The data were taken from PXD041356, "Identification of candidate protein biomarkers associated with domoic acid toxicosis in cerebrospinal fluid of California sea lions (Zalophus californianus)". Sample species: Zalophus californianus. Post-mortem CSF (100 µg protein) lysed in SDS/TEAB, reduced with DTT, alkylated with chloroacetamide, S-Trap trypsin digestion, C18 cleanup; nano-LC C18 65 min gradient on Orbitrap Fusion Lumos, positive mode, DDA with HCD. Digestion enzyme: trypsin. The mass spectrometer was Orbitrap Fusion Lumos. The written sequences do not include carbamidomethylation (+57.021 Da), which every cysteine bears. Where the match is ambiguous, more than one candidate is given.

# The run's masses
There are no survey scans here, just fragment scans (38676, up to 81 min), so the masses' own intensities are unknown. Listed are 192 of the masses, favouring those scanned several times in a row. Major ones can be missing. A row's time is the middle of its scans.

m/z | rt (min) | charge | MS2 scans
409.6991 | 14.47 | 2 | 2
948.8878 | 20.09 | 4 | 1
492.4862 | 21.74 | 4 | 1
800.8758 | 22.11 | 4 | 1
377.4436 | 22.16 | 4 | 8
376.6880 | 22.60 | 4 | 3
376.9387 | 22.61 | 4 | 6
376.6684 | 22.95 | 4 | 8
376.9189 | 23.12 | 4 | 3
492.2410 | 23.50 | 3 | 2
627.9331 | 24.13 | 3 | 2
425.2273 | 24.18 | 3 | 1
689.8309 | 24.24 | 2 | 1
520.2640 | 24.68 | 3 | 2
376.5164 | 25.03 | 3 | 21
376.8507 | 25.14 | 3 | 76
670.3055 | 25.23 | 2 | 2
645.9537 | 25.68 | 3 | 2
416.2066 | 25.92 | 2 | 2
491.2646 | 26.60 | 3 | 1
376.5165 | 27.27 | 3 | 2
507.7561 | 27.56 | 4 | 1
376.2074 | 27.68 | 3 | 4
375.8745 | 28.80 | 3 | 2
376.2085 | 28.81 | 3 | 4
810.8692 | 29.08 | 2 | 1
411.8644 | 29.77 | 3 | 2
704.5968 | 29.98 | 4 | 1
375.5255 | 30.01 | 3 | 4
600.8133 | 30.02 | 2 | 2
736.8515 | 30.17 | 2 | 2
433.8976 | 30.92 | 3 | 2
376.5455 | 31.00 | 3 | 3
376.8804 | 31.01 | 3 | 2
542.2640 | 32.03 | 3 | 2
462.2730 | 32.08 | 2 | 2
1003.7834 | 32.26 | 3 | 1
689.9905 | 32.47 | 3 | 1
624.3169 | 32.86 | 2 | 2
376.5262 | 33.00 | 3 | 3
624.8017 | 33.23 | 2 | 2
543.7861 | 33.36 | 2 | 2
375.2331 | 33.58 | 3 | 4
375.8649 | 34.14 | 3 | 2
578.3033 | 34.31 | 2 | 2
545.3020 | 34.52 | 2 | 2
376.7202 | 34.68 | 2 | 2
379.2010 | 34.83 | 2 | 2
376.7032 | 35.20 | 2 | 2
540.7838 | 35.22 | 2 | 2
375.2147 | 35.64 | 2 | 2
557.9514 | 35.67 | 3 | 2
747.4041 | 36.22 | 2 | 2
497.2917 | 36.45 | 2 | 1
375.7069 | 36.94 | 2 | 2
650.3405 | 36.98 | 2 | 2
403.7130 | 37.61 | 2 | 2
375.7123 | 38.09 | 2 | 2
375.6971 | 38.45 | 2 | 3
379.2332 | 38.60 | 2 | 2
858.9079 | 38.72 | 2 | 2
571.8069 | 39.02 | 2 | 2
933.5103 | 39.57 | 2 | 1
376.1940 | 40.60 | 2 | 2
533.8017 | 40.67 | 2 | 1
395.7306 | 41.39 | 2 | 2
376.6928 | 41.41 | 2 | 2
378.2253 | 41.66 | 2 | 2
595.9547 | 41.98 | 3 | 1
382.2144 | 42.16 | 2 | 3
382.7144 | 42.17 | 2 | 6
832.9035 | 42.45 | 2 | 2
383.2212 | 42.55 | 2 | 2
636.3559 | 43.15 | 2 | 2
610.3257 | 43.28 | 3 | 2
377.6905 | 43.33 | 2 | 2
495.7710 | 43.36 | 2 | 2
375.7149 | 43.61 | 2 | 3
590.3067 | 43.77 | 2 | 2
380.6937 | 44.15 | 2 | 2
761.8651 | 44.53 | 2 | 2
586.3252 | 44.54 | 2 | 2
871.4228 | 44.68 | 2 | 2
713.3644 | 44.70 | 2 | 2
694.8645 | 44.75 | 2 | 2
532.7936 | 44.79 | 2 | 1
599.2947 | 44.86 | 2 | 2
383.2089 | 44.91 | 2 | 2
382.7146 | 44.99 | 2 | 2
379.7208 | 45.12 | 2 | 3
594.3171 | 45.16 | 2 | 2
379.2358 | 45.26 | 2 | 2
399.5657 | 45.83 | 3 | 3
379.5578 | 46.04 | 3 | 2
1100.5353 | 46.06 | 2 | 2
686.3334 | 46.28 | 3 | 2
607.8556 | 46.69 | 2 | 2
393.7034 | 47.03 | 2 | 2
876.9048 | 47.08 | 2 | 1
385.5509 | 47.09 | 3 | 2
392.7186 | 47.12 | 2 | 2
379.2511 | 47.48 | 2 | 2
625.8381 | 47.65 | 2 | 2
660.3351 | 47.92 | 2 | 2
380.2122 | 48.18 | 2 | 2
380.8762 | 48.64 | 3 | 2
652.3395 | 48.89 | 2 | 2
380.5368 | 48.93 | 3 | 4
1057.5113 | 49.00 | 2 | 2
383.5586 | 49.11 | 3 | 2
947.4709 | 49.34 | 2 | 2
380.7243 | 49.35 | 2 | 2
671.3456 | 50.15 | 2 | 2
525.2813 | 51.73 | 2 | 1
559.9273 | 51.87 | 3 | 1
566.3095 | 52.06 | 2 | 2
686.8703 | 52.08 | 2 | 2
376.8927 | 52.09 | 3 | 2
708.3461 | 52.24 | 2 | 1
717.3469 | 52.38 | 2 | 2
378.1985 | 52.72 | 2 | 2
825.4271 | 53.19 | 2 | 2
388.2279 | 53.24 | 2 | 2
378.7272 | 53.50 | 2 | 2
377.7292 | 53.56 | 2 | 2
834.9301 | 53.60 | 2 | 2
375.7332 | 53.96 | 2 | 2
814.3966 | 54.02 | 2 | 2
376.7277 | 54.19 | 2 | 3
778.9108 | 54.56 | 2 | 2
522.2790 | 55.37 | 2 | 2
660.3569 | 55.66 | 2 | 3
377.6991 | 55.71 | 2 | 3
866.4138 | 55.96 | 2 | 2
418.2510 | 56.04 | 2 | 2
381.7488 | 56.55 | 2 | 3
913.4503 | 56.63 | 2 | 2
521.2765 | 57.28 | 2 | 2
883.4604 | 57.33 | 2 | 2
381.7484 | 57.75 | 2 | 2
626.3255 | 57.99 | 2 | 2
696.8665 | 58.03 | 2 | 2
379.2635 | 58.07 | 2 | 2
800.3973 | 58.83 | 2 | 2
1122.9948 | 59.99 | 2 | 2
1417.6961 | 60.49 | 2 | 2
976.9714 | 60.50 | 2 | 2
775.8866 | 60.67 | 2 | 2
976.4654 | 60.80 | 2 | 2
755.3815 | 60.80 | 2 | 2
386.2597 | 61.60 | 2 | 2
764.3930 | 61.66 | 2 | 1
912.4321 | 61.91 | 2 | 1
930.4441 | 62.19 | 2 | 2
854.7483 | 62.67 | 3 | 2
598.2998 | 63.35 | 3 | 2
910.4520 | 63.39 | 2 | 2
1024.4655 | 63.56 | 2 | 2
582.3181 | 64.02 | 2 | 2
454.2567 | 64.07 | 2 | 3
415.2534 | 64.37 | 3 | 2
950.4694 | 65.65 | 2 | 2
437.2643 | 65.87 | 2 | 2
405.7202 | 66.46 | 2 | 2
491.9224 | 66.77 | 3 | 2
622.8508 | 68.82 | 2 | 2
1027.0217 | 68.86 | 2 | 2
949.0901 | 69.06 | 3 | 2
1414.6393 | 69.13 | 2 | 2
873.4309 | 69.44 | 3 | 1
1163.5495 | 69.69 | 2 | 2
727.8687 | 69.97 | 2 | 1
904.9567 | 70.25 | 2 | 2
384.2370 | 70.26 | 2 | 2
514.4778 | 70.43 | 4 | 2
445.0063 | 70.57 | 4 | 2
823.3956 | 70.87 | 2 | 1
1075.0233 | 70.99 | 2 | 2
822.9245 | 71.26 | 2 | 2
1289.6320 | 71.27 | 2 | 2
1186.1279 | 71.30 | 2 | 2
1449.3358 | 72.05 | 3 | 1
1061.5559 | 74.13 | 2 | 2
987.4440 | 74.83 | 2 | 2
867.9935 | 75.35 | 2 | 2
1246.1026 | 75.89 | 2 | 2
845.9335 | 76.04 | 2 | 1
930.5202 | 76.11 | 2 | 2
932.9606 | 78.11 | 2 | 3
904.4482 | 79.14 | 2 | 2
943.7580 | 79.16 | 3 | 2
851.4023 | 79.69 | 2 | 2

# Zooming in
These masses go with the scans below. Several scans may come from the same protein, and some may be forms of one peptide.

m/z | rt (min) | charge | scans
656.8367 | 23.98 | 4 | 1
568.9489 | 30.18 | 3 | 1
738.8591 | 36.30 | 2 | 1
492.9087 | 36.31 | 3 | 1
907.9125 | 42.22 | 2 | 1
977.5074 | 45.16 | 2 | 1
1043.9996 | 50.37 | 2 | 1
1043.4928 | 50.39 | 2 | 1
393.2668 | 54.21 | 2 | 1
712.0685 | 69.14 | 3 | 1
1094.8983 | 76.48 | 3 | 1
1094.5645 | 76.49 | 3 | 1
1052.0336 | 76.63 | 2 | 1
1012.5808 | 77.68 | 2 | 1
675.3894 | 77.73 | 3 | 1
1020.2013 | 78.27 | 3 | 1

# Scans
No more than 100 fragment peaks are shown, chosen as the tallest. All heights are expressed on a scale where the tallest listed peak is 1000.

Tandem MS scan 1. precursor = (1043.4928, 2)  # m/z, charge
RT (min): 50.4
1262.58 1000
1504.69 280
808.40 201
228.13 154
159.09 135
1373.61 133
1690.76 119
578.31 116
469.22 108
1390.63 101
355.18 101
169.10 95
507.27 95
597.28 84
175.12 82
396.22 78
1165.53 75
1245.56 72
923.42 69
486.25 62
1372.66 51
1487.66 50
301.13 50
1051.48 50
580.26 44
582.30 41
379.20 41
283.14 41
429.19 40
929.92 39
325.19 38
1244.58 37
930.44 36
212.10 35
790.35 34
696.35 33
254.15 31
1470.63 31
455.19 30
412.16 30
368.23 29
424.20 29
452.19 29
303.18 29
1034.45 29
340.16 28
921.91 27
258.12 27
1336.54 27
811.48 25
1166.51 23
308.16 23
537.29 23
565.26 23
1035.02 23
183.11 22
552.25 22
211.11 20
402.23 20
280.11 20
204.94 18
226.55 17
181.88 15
Ions assigned: 175.12: y1, 303.18: y2, 507.27: y4, 578.31: y5, 808.40: y7, 923.42: y8, 1051.48: y9, 1165.53: y10, 1262.58: y11, 1390.63: y12, 1504.69: y13, 1690.76: y14, 929.92: y16^2+, 228.13: b2, 325.19: b3, 396.22: b4, 582.30: b5, 696.35: b6, 1034.45: y9-NH3, 1244.58: y11-H2O, 1245.56: y11-NH3, 1373.61: y12-NH3, 1487.66: y13-NH3, 211.11: b2-NH3, 308.16: b3-NH3, 379.20: b4-NH3, 368.23: a4, 169.10: internal-PA, 212.10: internal-NP, 258.12: internal-AW, 283.14: internal-NPA, 301.13: internal-WN, 355.18: internal-PAW, 429.19: internal-WNQ, 455.19: internal-PNQD, 469.22: internal-NPAW, 597.28: internal-PAWNQ, 159.09: immonium W
Possible sequences:
* LNPAWNQPNQDTEAGFQR [0.99]

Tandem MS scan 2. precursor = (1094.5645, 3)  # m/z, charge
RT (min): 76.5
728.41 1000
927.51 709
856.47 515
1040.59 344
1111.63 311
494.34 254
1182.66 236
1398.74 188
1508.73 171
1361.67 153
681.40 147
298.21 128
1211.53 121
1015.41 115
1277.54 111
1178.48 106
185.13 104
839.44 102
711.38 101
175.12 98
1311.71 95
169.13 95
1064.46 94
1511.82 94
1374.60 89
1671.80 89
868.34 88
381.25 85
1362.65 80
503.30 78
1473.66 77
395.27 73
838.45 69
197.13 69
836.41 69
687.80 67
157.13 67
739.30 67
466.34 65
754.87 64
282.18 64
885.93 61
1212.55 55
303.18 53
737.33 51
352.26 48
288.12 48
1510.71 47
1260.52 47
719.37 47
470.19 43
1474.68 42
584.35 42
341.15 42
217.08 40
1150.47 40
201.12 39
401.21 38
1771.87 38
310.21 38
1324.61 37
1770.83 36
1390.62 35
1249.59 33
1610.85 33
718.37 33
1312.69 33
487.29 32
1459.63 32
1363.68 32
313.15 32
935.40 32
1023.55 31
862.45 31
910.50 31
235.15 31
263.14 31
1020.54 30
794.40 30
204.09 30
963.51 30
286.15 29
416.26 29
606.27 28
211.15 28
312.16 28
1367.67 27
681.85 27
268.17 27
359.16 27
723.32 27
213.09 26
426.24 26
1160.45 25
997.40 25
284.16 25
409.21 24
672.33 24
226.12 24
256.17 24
Ions assigned: 175.12: y1, 303.18: y2, 416.26: y3, 503.30: y4, 728.41: y6, 856.47: y7, 927.51: y8, 1040.59: y9, 1111.63: y10, 1182.66: y11, 1311.71: y12, 1398.74: y13, 1511.82: y14, 185.13: b2, 298.21: b3, 395.27: b4, 494.34: b5, 963.51: b9, 1020.54: b10, 1361.67: b13, 1508.73: b14, 1671.80: b15, 286.15: y2-NH3, 711.38: y6-NH3, 838.45: y7-H2O, 839.44: y7-NH3, 157.13: a2, 466.34: a5, 169.13: internal-PV-CO, 197.13: internal-PV, 201.12: internal-LS, 211.15: internal-LP, 213.09: internal-PD, 217.08: internal-SE, 226.12: internal-QP, 235.15: internal-YV-CO, 256.17: internal-AAL, 263.14: internal-YV, 288.12: internal-SEA, 310.21: internal-LPV, 312.16: internal-VPD, 313.15: internal-PQS, 341.15: internal-PDQ, 359.16: internal-SEAA, 401.21: internal-LSEA, 409.21: internal-PVPD, 426.24: internal-PQSL, 470.19: internal-PDQE
Possible sequences:
* ALLPVPDQEGPDEFYVLSEAALAQPQSLQR [0.99]

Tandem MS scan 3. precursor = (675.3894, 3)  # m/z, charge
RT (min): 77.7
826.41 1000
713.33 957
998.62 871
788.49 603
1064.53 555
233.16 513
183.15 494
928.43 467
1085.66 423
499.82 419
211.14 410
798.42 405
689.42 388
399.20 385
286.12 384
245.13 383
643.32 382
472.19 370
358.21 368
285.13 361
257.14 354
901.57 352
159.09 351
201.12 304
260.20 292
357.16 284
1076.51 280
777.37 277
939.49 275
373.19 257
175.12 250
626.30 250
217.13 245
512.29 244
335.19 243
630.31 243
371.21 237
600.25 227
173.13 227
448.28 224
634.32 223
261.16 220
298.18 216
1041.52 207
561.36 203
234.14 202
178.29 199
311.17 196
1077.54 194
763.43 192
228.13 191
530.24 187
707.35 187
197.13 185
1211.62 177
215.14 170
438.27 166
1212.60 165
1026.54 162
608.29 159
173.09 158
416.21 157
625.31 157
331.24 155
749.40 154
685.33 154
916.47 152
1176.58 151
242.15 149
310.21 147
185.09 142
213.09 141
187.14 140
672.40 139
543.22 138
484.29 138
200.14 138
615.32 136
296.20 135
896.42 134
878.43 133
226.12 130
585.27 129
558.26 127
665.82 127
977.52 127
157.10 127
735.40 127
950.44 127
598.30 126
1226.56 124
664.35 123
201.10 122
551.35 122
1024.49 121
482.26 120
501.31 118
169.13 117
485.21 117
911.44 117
Ions assigned: 234.14: y2, 335.19: y3, 448.28: y4, 561.36: y5, 689.42: y6, 788.49: y7, 901.57: y8, 998.62: y9, 499.82: y9^2+, 1085.66: y10, 211.14: b2, 585.27: b5, 713.33: b7, 826.41: b8, 939.49: b9, 672.40: y6-NH3, 183.15: a2, 685.33: a7, 798.42: a8, 242.15: internal-AGL, 298.18: internal-ISP, 310.21: internal-PLV, 438.27: internal-PLVQ, 472.19: internal-PCVD, 543.22: internal-PCVDA, 600.25: internal-PCVDAG
Possible sequences:
* IPCVDAGLISPLVQLLTSK [0.99]

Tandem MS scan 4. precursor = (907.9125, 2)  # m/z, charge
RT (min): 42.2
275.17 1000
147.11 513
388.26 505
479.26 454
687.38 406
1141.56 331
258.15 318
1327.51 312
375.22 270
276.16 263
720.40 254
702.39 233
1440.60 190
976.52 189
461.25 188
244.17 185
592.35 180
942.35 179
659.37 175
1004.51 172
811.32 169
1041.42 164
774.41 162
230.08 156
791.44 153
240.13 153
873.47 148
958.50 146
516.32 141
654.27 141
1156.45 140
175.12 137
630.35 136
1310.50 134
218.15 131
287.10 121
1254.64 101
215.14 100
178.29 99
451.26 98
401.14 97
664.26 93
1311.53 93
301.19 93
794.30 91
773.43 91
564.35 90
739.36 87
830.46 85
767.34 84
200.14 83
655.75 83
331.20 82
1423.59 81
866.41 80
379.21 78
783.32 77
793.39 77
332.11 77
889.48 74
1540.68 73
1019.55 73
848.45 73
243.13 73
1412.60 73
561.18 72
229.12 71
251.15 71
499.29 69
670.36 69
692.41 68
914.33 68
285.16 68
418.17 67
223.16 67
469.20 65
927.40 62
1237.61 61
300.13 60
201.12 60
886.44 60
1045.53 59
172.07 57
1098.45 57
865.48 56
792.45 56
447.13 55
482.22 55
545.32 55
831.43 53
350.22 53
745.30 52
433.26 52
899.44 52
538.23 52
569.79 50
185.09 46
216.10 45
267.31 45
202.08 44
Ions assigned: 147.11: y1, 276.16: y2, 375.22: y3, 545.32: y5, 659.37: y6, 774.41: y7, 873.47: y8, 1004.51: y9, 1141.56: y10, 1254.64: y11, 793.39: y14^2+, 230.08: b2, 287.10: b3, 401.14: b4, 561.18: b5, 811.32: b7, 942.35: b8, 1041.42: b9, 1156.45: b10, 1327.51: b12, 664.26: b12^2+, 1440.60: b13, 258.15: y2-H2O, 1237.61: y11-NH3, 794.30: b7-NH3, 1310.50: b12-NH3, 655.75: b12-NH3^2+, 1423.59: b13-NH3, 202.08: a2, 783.32: a7, 1412.60: a13, 285.16: internal-NGI, 332.11: internal-GNC, 447.13: internal-DGNC
Possible sequences:
* NDGNCIHMVDNGIVEK [0.99]

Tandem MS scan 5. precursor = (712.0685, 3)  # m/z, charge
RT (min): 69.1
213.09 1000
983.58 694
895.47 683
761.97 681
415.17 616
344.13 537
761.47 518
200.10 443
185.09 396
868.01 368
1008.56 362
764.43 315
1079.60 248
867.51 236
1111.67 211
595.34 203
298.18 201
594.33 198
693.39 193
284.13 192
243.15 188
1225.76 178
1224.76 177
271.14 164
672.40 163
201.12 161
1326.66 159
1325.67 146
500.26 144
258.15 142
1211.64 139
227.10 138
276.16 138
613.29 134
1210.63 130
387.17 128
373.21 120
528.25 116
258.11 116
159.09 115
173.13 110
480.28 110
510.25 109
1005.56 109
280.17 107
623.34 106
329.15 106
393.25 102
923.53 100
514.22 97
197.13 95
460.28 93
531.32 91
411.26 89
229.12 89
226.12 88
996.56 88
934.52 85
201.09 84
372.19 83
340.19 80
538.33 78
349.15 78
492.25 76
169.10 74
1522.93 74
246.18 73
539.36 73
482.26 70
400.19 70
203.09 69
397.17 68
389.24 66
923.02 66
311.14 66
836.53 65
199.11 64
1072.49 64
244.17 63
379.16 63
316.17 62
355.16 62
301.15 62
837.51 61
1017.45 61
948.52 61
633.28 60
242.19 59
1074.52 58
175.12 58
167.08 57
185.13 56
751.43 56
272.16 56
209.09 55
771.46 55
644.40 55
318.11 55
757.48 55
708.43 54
Ions assigned: 276.16: y2, 389.24: y3, 460.28: y4, 531.32: y5, 644.40: y6, 757.48: y7, 983.58: y9, 1111.67: y10, 1224.76: y11, 761.47: y14^2+, 867.51: y16^2+, 200.10: b3, 271.14: b4, 400.19: b5, 258.15: y2-H2O, 923.02: y17-H2O^2+, 243.15: a4, 372.19: a5, 258.11: internal-GAE, 280.17: internal-PSI-H2O, 298.18: internal-PSI, 329.15: internal-AGAE, 340.19: internal-PEL, 355.16: internal-GAEP, 411.26: internal-PSIL, 510.25: internal-PDPSI, 539.36: internal-PSILK, 595.34: internal-PELLAA, 623.34: internal-PDPSIL, 761.97: y14^2+ isotope, 868.01: y16^2+ isotope, 923.53: y17-H2O^2+ isotope, 1225.76: y11 isotope
Possible sequences:
* AAGAEPDPSILKPELLAAIEK picked at isotope +1 [0.99]

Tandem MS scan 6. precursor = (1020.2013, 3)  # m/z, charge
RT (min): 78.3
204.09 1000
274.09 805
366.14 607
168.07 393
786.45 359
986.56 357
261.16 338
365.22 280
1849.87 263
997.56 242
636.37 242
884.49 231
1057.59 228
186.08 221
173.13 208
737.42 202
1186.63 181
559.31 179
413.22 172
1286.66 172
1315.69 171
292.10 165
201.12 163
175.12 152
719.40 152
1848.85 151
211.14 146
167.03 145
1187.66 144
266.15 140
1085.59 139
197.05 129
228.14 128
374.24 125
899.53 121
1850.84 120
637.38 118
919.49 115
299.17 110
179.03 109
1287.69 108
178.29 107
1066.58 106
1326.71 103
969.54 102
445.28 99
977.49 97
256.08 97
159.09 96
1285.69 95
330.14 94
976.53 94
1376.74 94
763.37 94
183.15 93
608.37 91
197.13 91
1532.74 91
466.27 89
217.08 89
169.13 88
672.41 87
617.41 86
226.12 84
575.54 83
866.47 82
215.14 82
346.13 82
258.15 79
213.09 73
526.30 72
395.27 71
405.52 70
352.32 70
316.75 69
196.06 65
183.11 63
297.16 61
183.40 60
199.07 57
Ions assigned: no assignments
Possible sequences: unassigned
Part of the spectrum fits: TVPPAVTGITFLSGGQSEEEASINLNAINK, 3+, precursor 1019.87. Ions: 201.12: b2, 261.16: y2, 374.24: y3, 445.28: y4, 466.27: b5, 672.41: y6, 786.45: y7, 899.53: y8, 986.56: y9, 1315.69: y12

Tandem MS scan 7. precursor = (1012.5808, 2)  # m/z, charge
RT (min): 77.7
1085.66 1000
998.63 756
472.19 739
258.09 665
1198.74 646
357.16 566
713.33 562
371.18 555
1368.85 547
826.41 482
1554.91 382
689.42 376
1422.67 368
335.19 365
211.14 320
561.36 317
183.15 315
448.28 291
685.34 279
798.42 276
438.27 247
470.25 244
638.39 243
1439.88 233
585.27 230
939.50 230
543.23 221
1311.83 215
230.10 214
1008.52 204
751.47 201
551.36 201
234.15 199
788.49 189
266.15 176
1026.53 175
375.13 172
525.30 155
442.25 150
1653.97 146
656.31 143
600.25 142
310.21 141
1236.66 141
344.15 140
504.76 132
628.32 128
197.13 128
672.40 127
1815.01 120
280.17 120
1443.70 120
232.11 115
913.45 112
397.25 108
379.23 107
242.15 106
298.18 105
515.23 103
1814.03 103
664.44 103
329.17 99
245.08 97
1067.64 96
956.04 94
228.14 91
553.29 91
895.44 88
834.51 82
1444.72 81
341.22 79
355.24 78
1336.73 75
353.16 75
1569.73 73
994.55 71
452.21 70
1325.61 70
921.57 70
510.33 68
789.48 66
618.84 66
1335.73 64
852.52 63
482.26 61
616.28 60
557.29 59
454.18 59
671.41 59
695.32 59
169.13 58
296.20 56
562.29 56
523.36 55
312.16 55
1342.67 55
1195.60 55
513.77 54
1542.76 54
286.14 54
Same neutral mass as scan 3, in a different charge state and at about the same time. The peaks in common include scan 3's y2, y3, y4, y5, y6, y7, y9 and y10.
Ions assigned: 234.15: y2, 335.19: y3, 448.28: y4, 561.36: y5, 689.42: y6, 788.49: y7, 998.63: y9, 1085.66: y10, 1198.74: y11, 1311.83: y12, 1368.85: y13, 1439.88: y14, 1554.91: y15, 1653.97: y16, 1814.03: y17, 956.04: y18^2+, 211.14: b2, 371.18: b3, 585.27: b5, 656.31: b6, 713.33: b7, 826.41: b8, 939.50: b9, 1026.53: b10, 1236.66: b12, 1335.73: b13, 671.41: y6-H2O, 672.40: y6-NH3, 1067.64: y10-H2O, 695.32: b7-H2O, 1008.52: b10-H2O, 183.15: a2, 628.32: a6, 685.34: a7, 798.42: a8, 228.14: internal-VQ, 230.10: internal-PC-CO, 242.15: internal-QL, 258.09: internal-PC, 280.17: internal-ISP-H2O, 286.14: internal-VDA, 298.18: internal-ISP, 310.21: internal-PLV, 341.22: internal-LVQ, 355.24: internal-QLL, 357.16: internal-PCV, 375.13: internal-CVD, 397.25: internal-SPLV, 438.27: internal-PLVQ, 472.19: internal-PCVD, 543.23: internal-PCVDA, 551.36: internal-PLVQL, 600.25: internal-PCVDAG, 664.44: internal-PLVQLL, 1336.73: b13 isotope
Possible sequences:
* IPCVDAGLISPLVQLLTSK [0.99]

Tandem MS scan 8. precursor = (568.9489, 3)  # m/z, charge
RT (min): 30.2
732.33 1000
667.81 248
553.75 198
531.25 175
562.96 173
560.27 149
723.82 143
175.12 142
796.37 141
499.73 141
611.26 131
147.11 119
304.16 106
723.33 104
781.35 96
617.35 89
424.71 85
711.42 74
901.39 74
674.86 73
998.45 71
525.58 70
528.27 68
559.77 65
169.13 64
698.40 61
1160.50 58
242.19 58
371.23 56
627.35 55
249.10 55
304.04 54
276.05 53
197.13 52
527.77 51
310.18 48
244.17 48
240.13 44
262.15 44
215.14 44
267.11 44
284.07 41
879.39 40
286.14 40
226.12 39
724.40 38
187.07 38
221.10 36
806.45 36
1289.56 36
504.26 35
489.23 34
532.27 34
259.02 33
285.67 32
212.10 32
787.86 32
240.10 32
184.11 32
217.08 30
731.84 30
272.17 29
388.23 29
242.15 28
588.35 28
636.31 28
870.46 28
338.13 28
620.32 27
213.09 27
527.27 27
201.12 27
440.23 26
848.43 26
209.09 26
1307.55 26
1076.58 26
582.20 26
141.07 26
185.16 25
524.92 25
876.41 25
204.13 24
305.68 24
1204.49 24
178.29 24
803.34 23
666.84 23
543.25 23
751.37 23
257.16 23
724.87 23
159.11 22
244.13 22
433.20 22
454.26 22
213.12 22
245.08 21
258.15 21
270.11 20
Ions assigned: 175.12: y1, 304.16: y2, 433.20: y3, 532.27: y4, 424.71: y6^2+, 489.23: y7^2+, 553.75: y8^2+, 611.26: y9^2+, 667.81: y10^2+, 732.33: y11^2+, 796.37: y12^2+, 531.25: y12^3+, 242.19: b2, 371.23: b3, 1204.49: y9-NH3, 723.33: y11-H2O^2+, 787.86: y12-NH3^2+, 217.08: internal-DE-CO, 245.08: internal-DE, 723.82: y11-H2O^2+ isotope
Possible sequences:
* LKEIDEECRVEER [0.99]

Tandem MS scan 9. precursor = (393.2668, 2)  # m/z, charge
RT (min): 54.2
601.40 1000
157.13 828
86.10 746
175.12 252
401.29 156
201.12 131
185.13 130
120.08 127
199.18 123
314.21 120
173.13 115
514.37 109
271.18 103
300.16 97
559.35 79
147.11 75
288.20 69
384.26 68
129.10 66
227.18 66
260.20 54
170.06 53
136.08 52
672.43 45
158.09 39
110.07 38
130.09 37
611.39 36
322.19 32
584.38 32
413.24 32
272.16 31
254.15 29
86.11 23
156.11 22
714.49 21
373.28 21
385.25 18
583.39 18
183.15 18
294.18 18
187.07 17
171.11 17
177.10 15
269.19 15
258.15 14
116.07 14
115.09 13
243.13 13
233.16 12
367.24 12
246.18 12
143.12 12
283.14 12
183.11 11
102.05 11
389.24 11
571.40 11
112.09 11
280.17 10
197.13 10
Ions assigned: 175.12: y1, 288.20: y2, 401.29: y3, 227.18: b2, 314.21: b3, 158.09: y1-NH3, 271.18: y2-NH3, 367.24: b4-H2O, 199.18: a2, 384.26: precursor-H2O^2+, 254.15: internal-LSA-H2O, 272.16: internal-LSA, 86.10: immonium L/I, 112.09: immonium R-NH3
Possible sequences:
* LLSALIR [0.90]

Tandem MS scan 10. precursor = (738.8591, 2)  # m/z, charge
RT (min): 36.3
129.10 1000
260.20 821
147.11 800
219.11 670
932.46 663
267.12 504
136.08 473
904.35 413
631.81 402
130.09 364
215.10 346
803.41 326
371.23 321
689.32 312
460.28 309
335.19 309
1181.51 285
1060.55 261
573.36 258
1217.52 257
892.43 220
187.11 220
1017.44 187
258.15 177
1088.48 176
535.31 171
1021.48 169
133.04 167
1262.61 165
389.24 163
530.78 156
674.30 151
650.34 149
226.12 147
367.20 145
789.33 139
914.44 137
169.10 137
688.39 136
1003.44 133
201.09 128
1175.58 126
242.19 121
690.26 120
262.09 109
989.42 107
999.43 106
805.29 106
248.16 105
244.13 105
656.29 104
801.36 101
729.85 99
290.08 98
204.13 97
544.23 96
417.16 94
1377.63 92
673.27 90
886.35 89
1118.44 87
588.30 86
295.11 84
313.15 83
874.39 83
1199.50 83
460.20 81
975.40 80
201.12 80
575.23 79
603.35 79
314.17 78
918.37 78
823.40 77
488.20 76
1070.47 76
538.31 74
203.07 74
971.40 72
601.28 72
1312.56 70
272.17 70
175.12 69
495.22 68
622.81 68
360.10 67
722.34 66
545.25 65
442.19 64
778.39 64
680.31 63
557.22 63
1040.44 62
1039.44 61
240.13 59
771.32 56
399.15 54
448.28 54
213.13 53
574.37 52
Ions assigned: 147.11: y1, 260.20: y2, 389.24: y3, 460.28: y4, 573.36: y5, 688.39: y6, 803.41: y7, 932.46: y8, 1060.55: y9, 530.78: y9^2+, 1175.58: y10, 588.30: y10^2+, 1262.61: y11, 631.81: y11^2+, 1377.63: y12, 689.32: y12^2+, 215.10: b2, 417.16: b4, 545.25: b5, 674.30: b6, 789.33: b7, 904.35: b8, 1017.44: b9, 1088.48: b10, 1217.52: b11, 129.10: y1-H2O, 130.09: y1-NH3, 242.19: y2-H2O, 371.23: y3-H2O, 914.44: y8-H2O, 622.81: y11-H2O^2+, 680.31: y12-H2O^2+, 399.15: b4-H2O, 656.29: b6-H2O, 771.32: b7-H2O, 886.35: b8-H2O, 999.43: b9-H2O, 1070.47: b10-H2O, 1199.50: b11-H2O, 187.11: a2, 729.85: precursor-H2O^2+, 201.09: internal-AE, 203.07: internal-DS, 240.13: internal-KE-H2O, 244.13: internal-DK, 258.15: internal-KE, 314.17: internal-IAE, 360.10: internal-EDD, 460.20: internal-SDKE, 488.20: internal-DKED
Possible sequences:
* VDSDKEDDIAELK [0.99]
Likely interfering peptide: YMCENQDSISTK, 2+, precursor 738.31. Ions: 248.16: y2, 295.11: b2, 335.19: y3, 448.28: y4, 535.31: y5, 650.34: y6, 778.39: y7, 1021.48: y9, 1181.51: y10, 1312.56: y11

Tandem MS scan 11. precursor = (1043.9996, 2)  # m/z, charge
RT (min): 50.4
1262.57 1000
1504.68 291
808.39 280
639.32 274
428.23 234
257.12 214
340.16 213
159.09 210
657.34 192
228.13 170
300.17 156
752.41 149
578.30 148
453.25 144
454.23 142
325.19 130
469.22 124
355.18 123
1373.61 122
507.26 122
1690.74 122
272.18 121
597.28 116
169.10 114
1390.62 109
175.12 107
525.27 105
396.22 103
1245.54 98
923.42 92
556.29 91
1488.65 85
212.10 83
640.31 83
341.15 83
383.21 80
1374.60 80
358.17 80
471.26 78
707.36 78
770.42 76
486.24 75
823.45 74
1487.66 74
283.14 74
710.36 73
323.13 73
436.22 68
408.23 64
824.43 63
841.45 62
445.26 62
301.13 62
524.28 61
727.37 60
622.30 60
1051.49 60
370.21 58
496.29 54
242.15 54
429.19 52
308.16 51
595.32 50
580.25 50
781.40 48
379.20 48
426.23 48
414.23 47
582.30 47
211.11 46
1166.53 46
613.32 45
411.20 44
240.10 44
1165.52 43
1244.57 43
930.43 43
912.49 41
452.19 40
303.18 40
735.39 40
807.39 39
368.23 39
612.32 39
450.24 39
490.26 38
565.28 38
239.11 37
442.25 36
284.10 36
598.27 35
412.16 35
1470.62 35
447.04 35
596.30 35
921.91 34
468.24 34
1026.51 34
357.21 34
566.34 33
Ions assigned: 175.12: y1, 303.18: y2, 450.24: y3, 507.26: y4, 578.30: y5, 808.39: y7, 923.42: y8, 1051.49: y9, 1165.52: y10, 1262.57: y11, 1390.62: y12, 1504.68: y13, 1690.74: y14, 228.13: b2, 325.19: b3, 396.22: b4, 582.30: b5, 1244.57: y11-H2O, 1245.54: y11-NH3, 1373.61: y12-NH3, 1487.66: y13-NH3, 211.11: b2-NH3, 308.16: b3-NH3, 379.20: b4-NH3, 565.28: b5-NH3, 368.23: a4, 283.14: internal-NPA, 340.16: internal-NQP, 355.18: internal-PAW, 429.19: internal-WNQ, 469.22: internal-NPAW, 597.28: internal-PAWNQ, 159.09: immonium W, 1166.53: y10 isotope, 1488.65: y13-NH3 isotope
Possible sequences:
* LNPAWNQPNQDTEAGFQR picked at isotope +1 [0.99]

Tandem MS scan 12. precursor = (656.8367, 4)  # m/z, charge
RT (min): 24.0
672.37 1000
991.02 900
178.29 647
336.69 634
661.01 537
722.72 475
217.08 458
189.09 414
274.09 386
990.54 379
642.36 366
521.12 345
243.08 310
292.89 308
Ions assigned: 672.37: y6, 336.69: y6^2+, 642.36: y11^2+, 990.54: y17^2+, 217.08: b2, 189.09: a2
Possible sequences:
* SENEGKPVNEEKPKEEKPAIESR [0.60]

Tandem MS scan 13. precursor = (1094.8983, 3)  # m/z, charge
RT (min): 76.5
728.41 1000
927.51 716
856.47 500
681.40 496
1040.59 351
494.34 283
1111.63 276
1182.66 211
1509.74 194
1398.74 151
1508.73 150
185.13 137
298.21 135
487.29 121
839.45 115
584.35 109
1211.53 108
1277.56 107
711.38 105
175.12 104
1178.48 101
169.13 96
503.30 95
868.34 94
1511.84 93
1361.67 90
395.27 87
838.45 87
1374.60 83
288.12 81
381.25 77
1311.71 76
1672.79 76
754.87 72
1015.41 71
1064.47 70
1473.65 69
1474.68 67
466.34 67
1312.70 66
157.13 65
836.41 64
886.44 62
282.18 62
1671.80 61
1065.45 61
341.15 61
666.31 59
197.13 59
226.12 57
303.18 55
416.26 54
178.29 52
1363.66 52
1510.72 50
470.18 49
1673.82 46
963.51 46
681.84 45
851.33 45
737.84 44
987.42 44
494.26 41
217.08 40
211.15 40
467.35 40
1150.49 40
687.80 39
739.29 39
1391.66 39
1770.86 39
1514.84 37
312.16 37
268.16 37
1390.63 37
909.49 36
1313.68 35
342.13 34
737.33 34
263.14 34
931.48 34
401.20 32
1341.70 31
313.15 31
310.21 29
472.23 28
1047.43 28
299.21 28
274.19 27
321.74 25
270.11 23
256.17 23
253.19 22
Ions assigned: 175.12: y1, 303.18: y2, 416.26: y3, 503.30: y4, 728.41: y6, 856.47: y7, 927.51: y8, 1040.59: y9, 1111.63: y10, 1182.66: y11, 1311.71: y12, 1398.74: y13, 1511.84: y14, 185.13: b2, 298.21: b3, 395.27: b4, 494.34: b5, 963.51: b9, 1361.67: b13, 1508.73: b14, 1671.80: b15, 1770.86: b16, 711.38: y6-NH3, 838.45: y7-H2O, 839.45: y7-NH3, 909.49: y8-H2O, 157.13: a2, 466.34: a5, 169.13: internal-PV-CO, 197.13: internal-PV, 211.15: internal-LP, 217.08: internal-SE, 226.12: internal-QP, 256.17: internal-AAL, 263.14: internal-YV, 270.11: internal-GPD, 288.12: internal-SEA, 310.21: internal-LPV, 312.16: internal-VPD, 313.15: internal-PQS, 341.15: internal-PDQ, 342.13: internal-PDE, 401.20: internal-LSEA, 666.31: internal-PVPDQE, 1509.74: b14 isotope, 1672.79: b15 isotope
Possible sequences:
* ALLPVPDQEGPDEFYVLSEAALAQPQSLQR picked at isotope +1 [0.99]

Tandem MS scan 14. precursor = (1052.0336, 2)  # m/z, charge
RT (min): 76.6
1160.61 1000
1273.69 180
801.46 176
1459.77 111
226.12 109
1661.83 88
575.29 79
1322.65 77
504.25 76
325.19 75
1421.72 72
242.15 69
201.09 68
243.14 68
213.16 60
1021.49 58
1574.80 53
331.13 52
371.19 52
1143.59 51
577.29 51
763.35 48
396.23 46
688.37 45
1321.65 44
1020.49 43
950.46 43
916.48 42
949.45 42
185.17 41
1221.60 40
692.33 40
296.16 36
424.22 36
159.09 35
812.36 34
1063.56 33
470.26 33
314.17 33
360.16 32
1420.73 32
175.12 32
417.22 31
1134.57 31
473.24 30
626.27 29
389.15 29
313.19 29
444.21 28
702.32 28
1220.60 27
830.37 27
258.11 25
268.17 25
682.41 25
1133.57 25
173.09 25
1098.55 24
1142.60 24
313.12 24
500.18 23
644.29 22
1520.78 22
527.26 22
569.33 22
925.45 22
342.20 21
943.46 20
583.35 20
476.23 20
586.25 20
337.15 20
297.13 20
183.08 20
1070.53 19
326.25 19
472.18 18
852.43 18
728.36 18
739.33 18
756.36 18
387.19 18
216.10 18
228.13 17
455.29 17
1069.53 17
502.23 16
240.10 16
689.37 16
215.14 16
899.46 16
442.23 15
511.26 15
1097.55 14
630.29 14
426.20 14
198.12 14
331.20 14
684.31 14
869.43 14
Ions assigned: 175.12: y1, 417.22: y4, 504.25: y5, 575.29: y6, 688.37: y7, 801.46: y8, 916.48: y9, 1063.56: y10, 1160.61: y11, 1273.69: y12, 1459.77: y13, 1574.80: y14, 1661.83: y15, 201.09: b2, 314.17: b3, 442.23: b4, 644.29: b6, 830.37: b7, 943.46: b8, 899.46: y9-NH3, 1142.60: y11-H2O, 1143.59: y11-NH3, 183.08: b2-H2O, 296.16: b3-H2O, 424.22: b4-H2O, 511.26: b5-H2O, 812.36: b7-H2O, 925.45: b8-H2O, 173.09: a2, 216.10: internal-QS, 242.15: internal-LQ, 313.12: internal-QSD-H2O, 313.19: internal-ALQ, 331.13: internal-QSD, 342.20: internal-DLL, 360.16: internal-PFD, 389.15: internal-SDW, 444.21: internal-LQSD, 473.24: internal-LPFD, 502.23: internal-SDWL, 159.09: immonium W
Possible sequences:
* EALQSDWLPFDLLASGGQR [0.99]

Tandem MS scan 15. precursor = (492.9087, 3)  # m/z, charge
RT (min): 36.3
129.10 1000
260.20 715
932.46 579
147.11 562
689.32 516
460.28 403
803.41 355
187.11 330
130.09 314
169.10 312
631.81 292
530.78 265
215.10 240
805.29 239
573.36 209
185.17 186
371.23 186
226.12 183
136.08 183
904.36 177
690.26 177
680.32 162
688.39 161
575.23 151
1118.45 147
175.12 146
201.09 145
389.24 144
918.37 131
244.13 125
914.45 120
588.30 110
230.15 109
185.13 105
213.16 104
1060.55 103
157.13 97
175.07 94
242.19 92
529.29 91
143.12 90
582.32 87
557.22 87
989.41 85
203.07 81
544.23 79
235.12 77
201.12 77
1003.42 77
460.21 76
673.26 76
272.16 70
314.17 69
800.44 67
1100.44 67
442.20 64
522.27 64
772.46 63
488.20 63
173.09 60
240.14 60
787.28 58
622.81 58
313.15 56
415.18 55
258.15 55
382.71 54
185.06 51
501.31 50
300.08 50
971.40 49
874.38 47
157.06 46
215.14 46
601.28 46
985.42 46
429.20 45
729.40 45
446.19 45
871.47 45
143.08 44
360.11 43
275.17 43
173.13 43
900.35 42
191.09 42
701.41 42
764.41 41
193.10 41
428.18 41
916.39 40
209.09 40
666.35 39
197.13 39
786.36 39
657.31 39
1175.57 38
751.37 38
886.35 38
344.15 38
Same neutral mass as scan 10, at another charge and at about the same time. Shared peaks include scan 10's y7, y8, y9, y9^2+, y10, y10^2+, y11^2+ and y12^2+.
Ions assigned: 147.11: y1, 260.20: y2, 389.24: y3, 460.28: y4, 573.36: y5, 688.39: y6, 803.41: y7, 932.46: y8, 1060.55: y9, 530.78: y9^2+, 1175.57: y10, 588.30: y10^2+, 631.81: y11^2+, 689.32: y12^2+, 215.10: b2, 904.36: b8, 129.10: y1-H2O, 130.09: y1-NH3, 242.19: y2-H2O, 371.23: y3-H2O, 914.45: y8-H2O, 522.27: y9-NH3^2+, 622.81: y11-H2O^2+, 680.32: y12-H2O^2+, 886.35: b8-H2O, 187.11: a2, 157.13: internal-IA-CO, 173.09: internal-AE-CO, 175.07: internal-DS-CO, 185.06: internal-DS-H2O, 185.13: internal-IA, 201.09: internal-AE, 203.07: internal-DS, 230.15: internal-KE-CO, 240.14: internal-KE-H2O, 244.13: internal-DK, 258.15: internal-KE, 314.17: internal-IAE, 344.15: internal-DDI, 360.11: internal-EDD, 415.18: internal-DDIA, 429.20: internal-DIAE, 446.19: internal-DSDK, 460.21: internal-SDKE, 488.20: internal-DKED
Possible sequences:
* VDSDKEDDIAELK [0.99]

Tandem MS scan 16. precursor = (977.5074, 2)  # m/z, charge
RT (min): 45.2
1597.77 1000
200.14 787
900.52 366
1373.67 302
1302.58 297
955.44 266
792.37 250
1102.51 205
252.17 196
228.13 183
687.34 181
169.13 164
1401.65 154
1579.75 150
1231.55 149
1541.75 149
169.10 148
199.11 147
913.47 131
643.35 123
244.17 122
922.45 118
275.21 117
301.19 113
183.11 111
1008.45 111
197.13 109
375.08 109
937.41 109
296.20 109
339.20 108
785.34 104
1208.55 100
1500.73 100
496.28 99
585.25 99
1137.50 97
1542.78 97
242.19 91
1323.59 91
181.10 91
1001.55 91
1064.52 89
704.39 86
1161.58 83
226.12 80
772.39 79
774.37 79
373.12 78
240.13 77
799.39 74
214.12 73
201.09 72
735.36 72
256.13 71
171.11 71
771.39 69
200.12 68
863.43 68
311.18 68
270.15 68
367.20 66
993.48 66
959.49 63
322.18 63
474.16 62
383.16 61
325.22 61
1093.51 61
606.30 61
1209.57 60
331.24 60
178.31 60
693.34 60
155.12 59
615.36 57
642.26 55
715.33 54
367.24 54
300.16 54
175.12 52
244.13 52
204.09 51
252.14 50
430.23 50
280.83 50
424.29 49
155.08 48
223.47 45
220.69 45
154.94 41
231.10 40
Ions assigned: 331.24: y3, 704.39: y7, 900.52: y9, 1001.55: y10, 1161.58: y11, 1373.67: y13, 687.34: y13^2+, 1541.75: y15, 771.39: y15^2+, 214.12: b3, 311.18: b4, 242.19: y2-H2O, 774.37: b9-H2O
Possible sequences:
* AAAPTPAPDCTPVNSATALK picked at isotope +1 [0.90]

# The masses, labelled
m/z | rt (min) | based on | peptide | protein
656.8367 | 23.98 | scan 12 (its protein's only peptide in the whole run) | SENEGKPVNEEKPKEEKPAIESR (uncertain) | TCEAL4, if the peptide is right (rests on one peptide)
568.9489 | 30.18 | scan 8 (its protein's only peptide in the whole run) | LKEIDEECRVEER | AFAP1L2 (rests on one peptide)
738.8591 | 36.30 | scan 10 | VDSDKEDDIAELK | RAP1GDS1
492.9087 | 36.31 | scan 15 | VDSDKEDDIAELK | RAP1GDS1
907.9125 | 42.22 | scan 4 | NDGNCIHMVDNGIVEK | RAP1GDS1
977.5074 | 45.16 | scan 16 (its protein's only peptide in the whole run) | AAAPTPAPDCTPVNSATALK picked at isotope +1 | AFAP1L2 (rests on one peptide)
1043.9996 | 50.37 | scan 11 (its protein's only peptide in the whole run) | LNPAWNQPNQDTEAGFQR picked at isotope +1 | MYG1 (rests on one peptide)
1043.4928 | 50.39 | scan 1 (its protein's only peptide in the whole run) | LNPAWNQPNQDTEAGFQR | MYG1 (rests on one peptide)
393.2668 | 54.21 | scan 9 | LLSALIR | RAP1GDS1
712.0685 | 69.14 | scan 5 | AAGAEPDPSILKPELLAAIEK picked at isotope +1 | UBXN6
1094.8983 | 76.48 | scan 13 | ALLPVPDQEGPDEFYVLSEAALAQPQSLQR picked at isotope +1 | UBXN6
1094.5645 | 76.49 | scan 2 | ALLPVPDQEGPDEFYVLSEAALAQPQSLQR | UBXN6
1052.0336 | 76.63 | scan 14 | EALQSDWLPFDLLASGGQR | UBXN6
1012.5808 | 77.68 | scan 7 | IPCVDAGLISPLVQLLTSK | RAP1GDS1
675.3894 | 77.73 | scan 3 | IPCVDAGLISPLVQLLTSK | RAP1GDS1
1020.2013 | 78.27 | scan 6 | not assigned | -

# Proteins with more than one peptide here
- Scans 2, 5, 13 and 14: 3 peptides of UBX domain-containing protein 6 (UBXN6, A0A6J2CA21). These scans cover residues 226-255, 368-386 and 420-440 of its 442 residues.
- Scans 3, 4, 7, 9, 10 and 15: 4 peptides of Rap1 GTPase-GDP dissociation stimulator 1 (RAP1GDS1, A0A6P9F7R8). These scans cover residues 86-104, 281-293, 349-364 and 472-478 of its 610 residues.
- Scans 8 and 16: 2 peptides of Actin filament-associated protein 1-like 2 (AFAP1L2, A0A6J2CZZ9). These scans cover residues 716-728 and 772-791 of its 866 residues.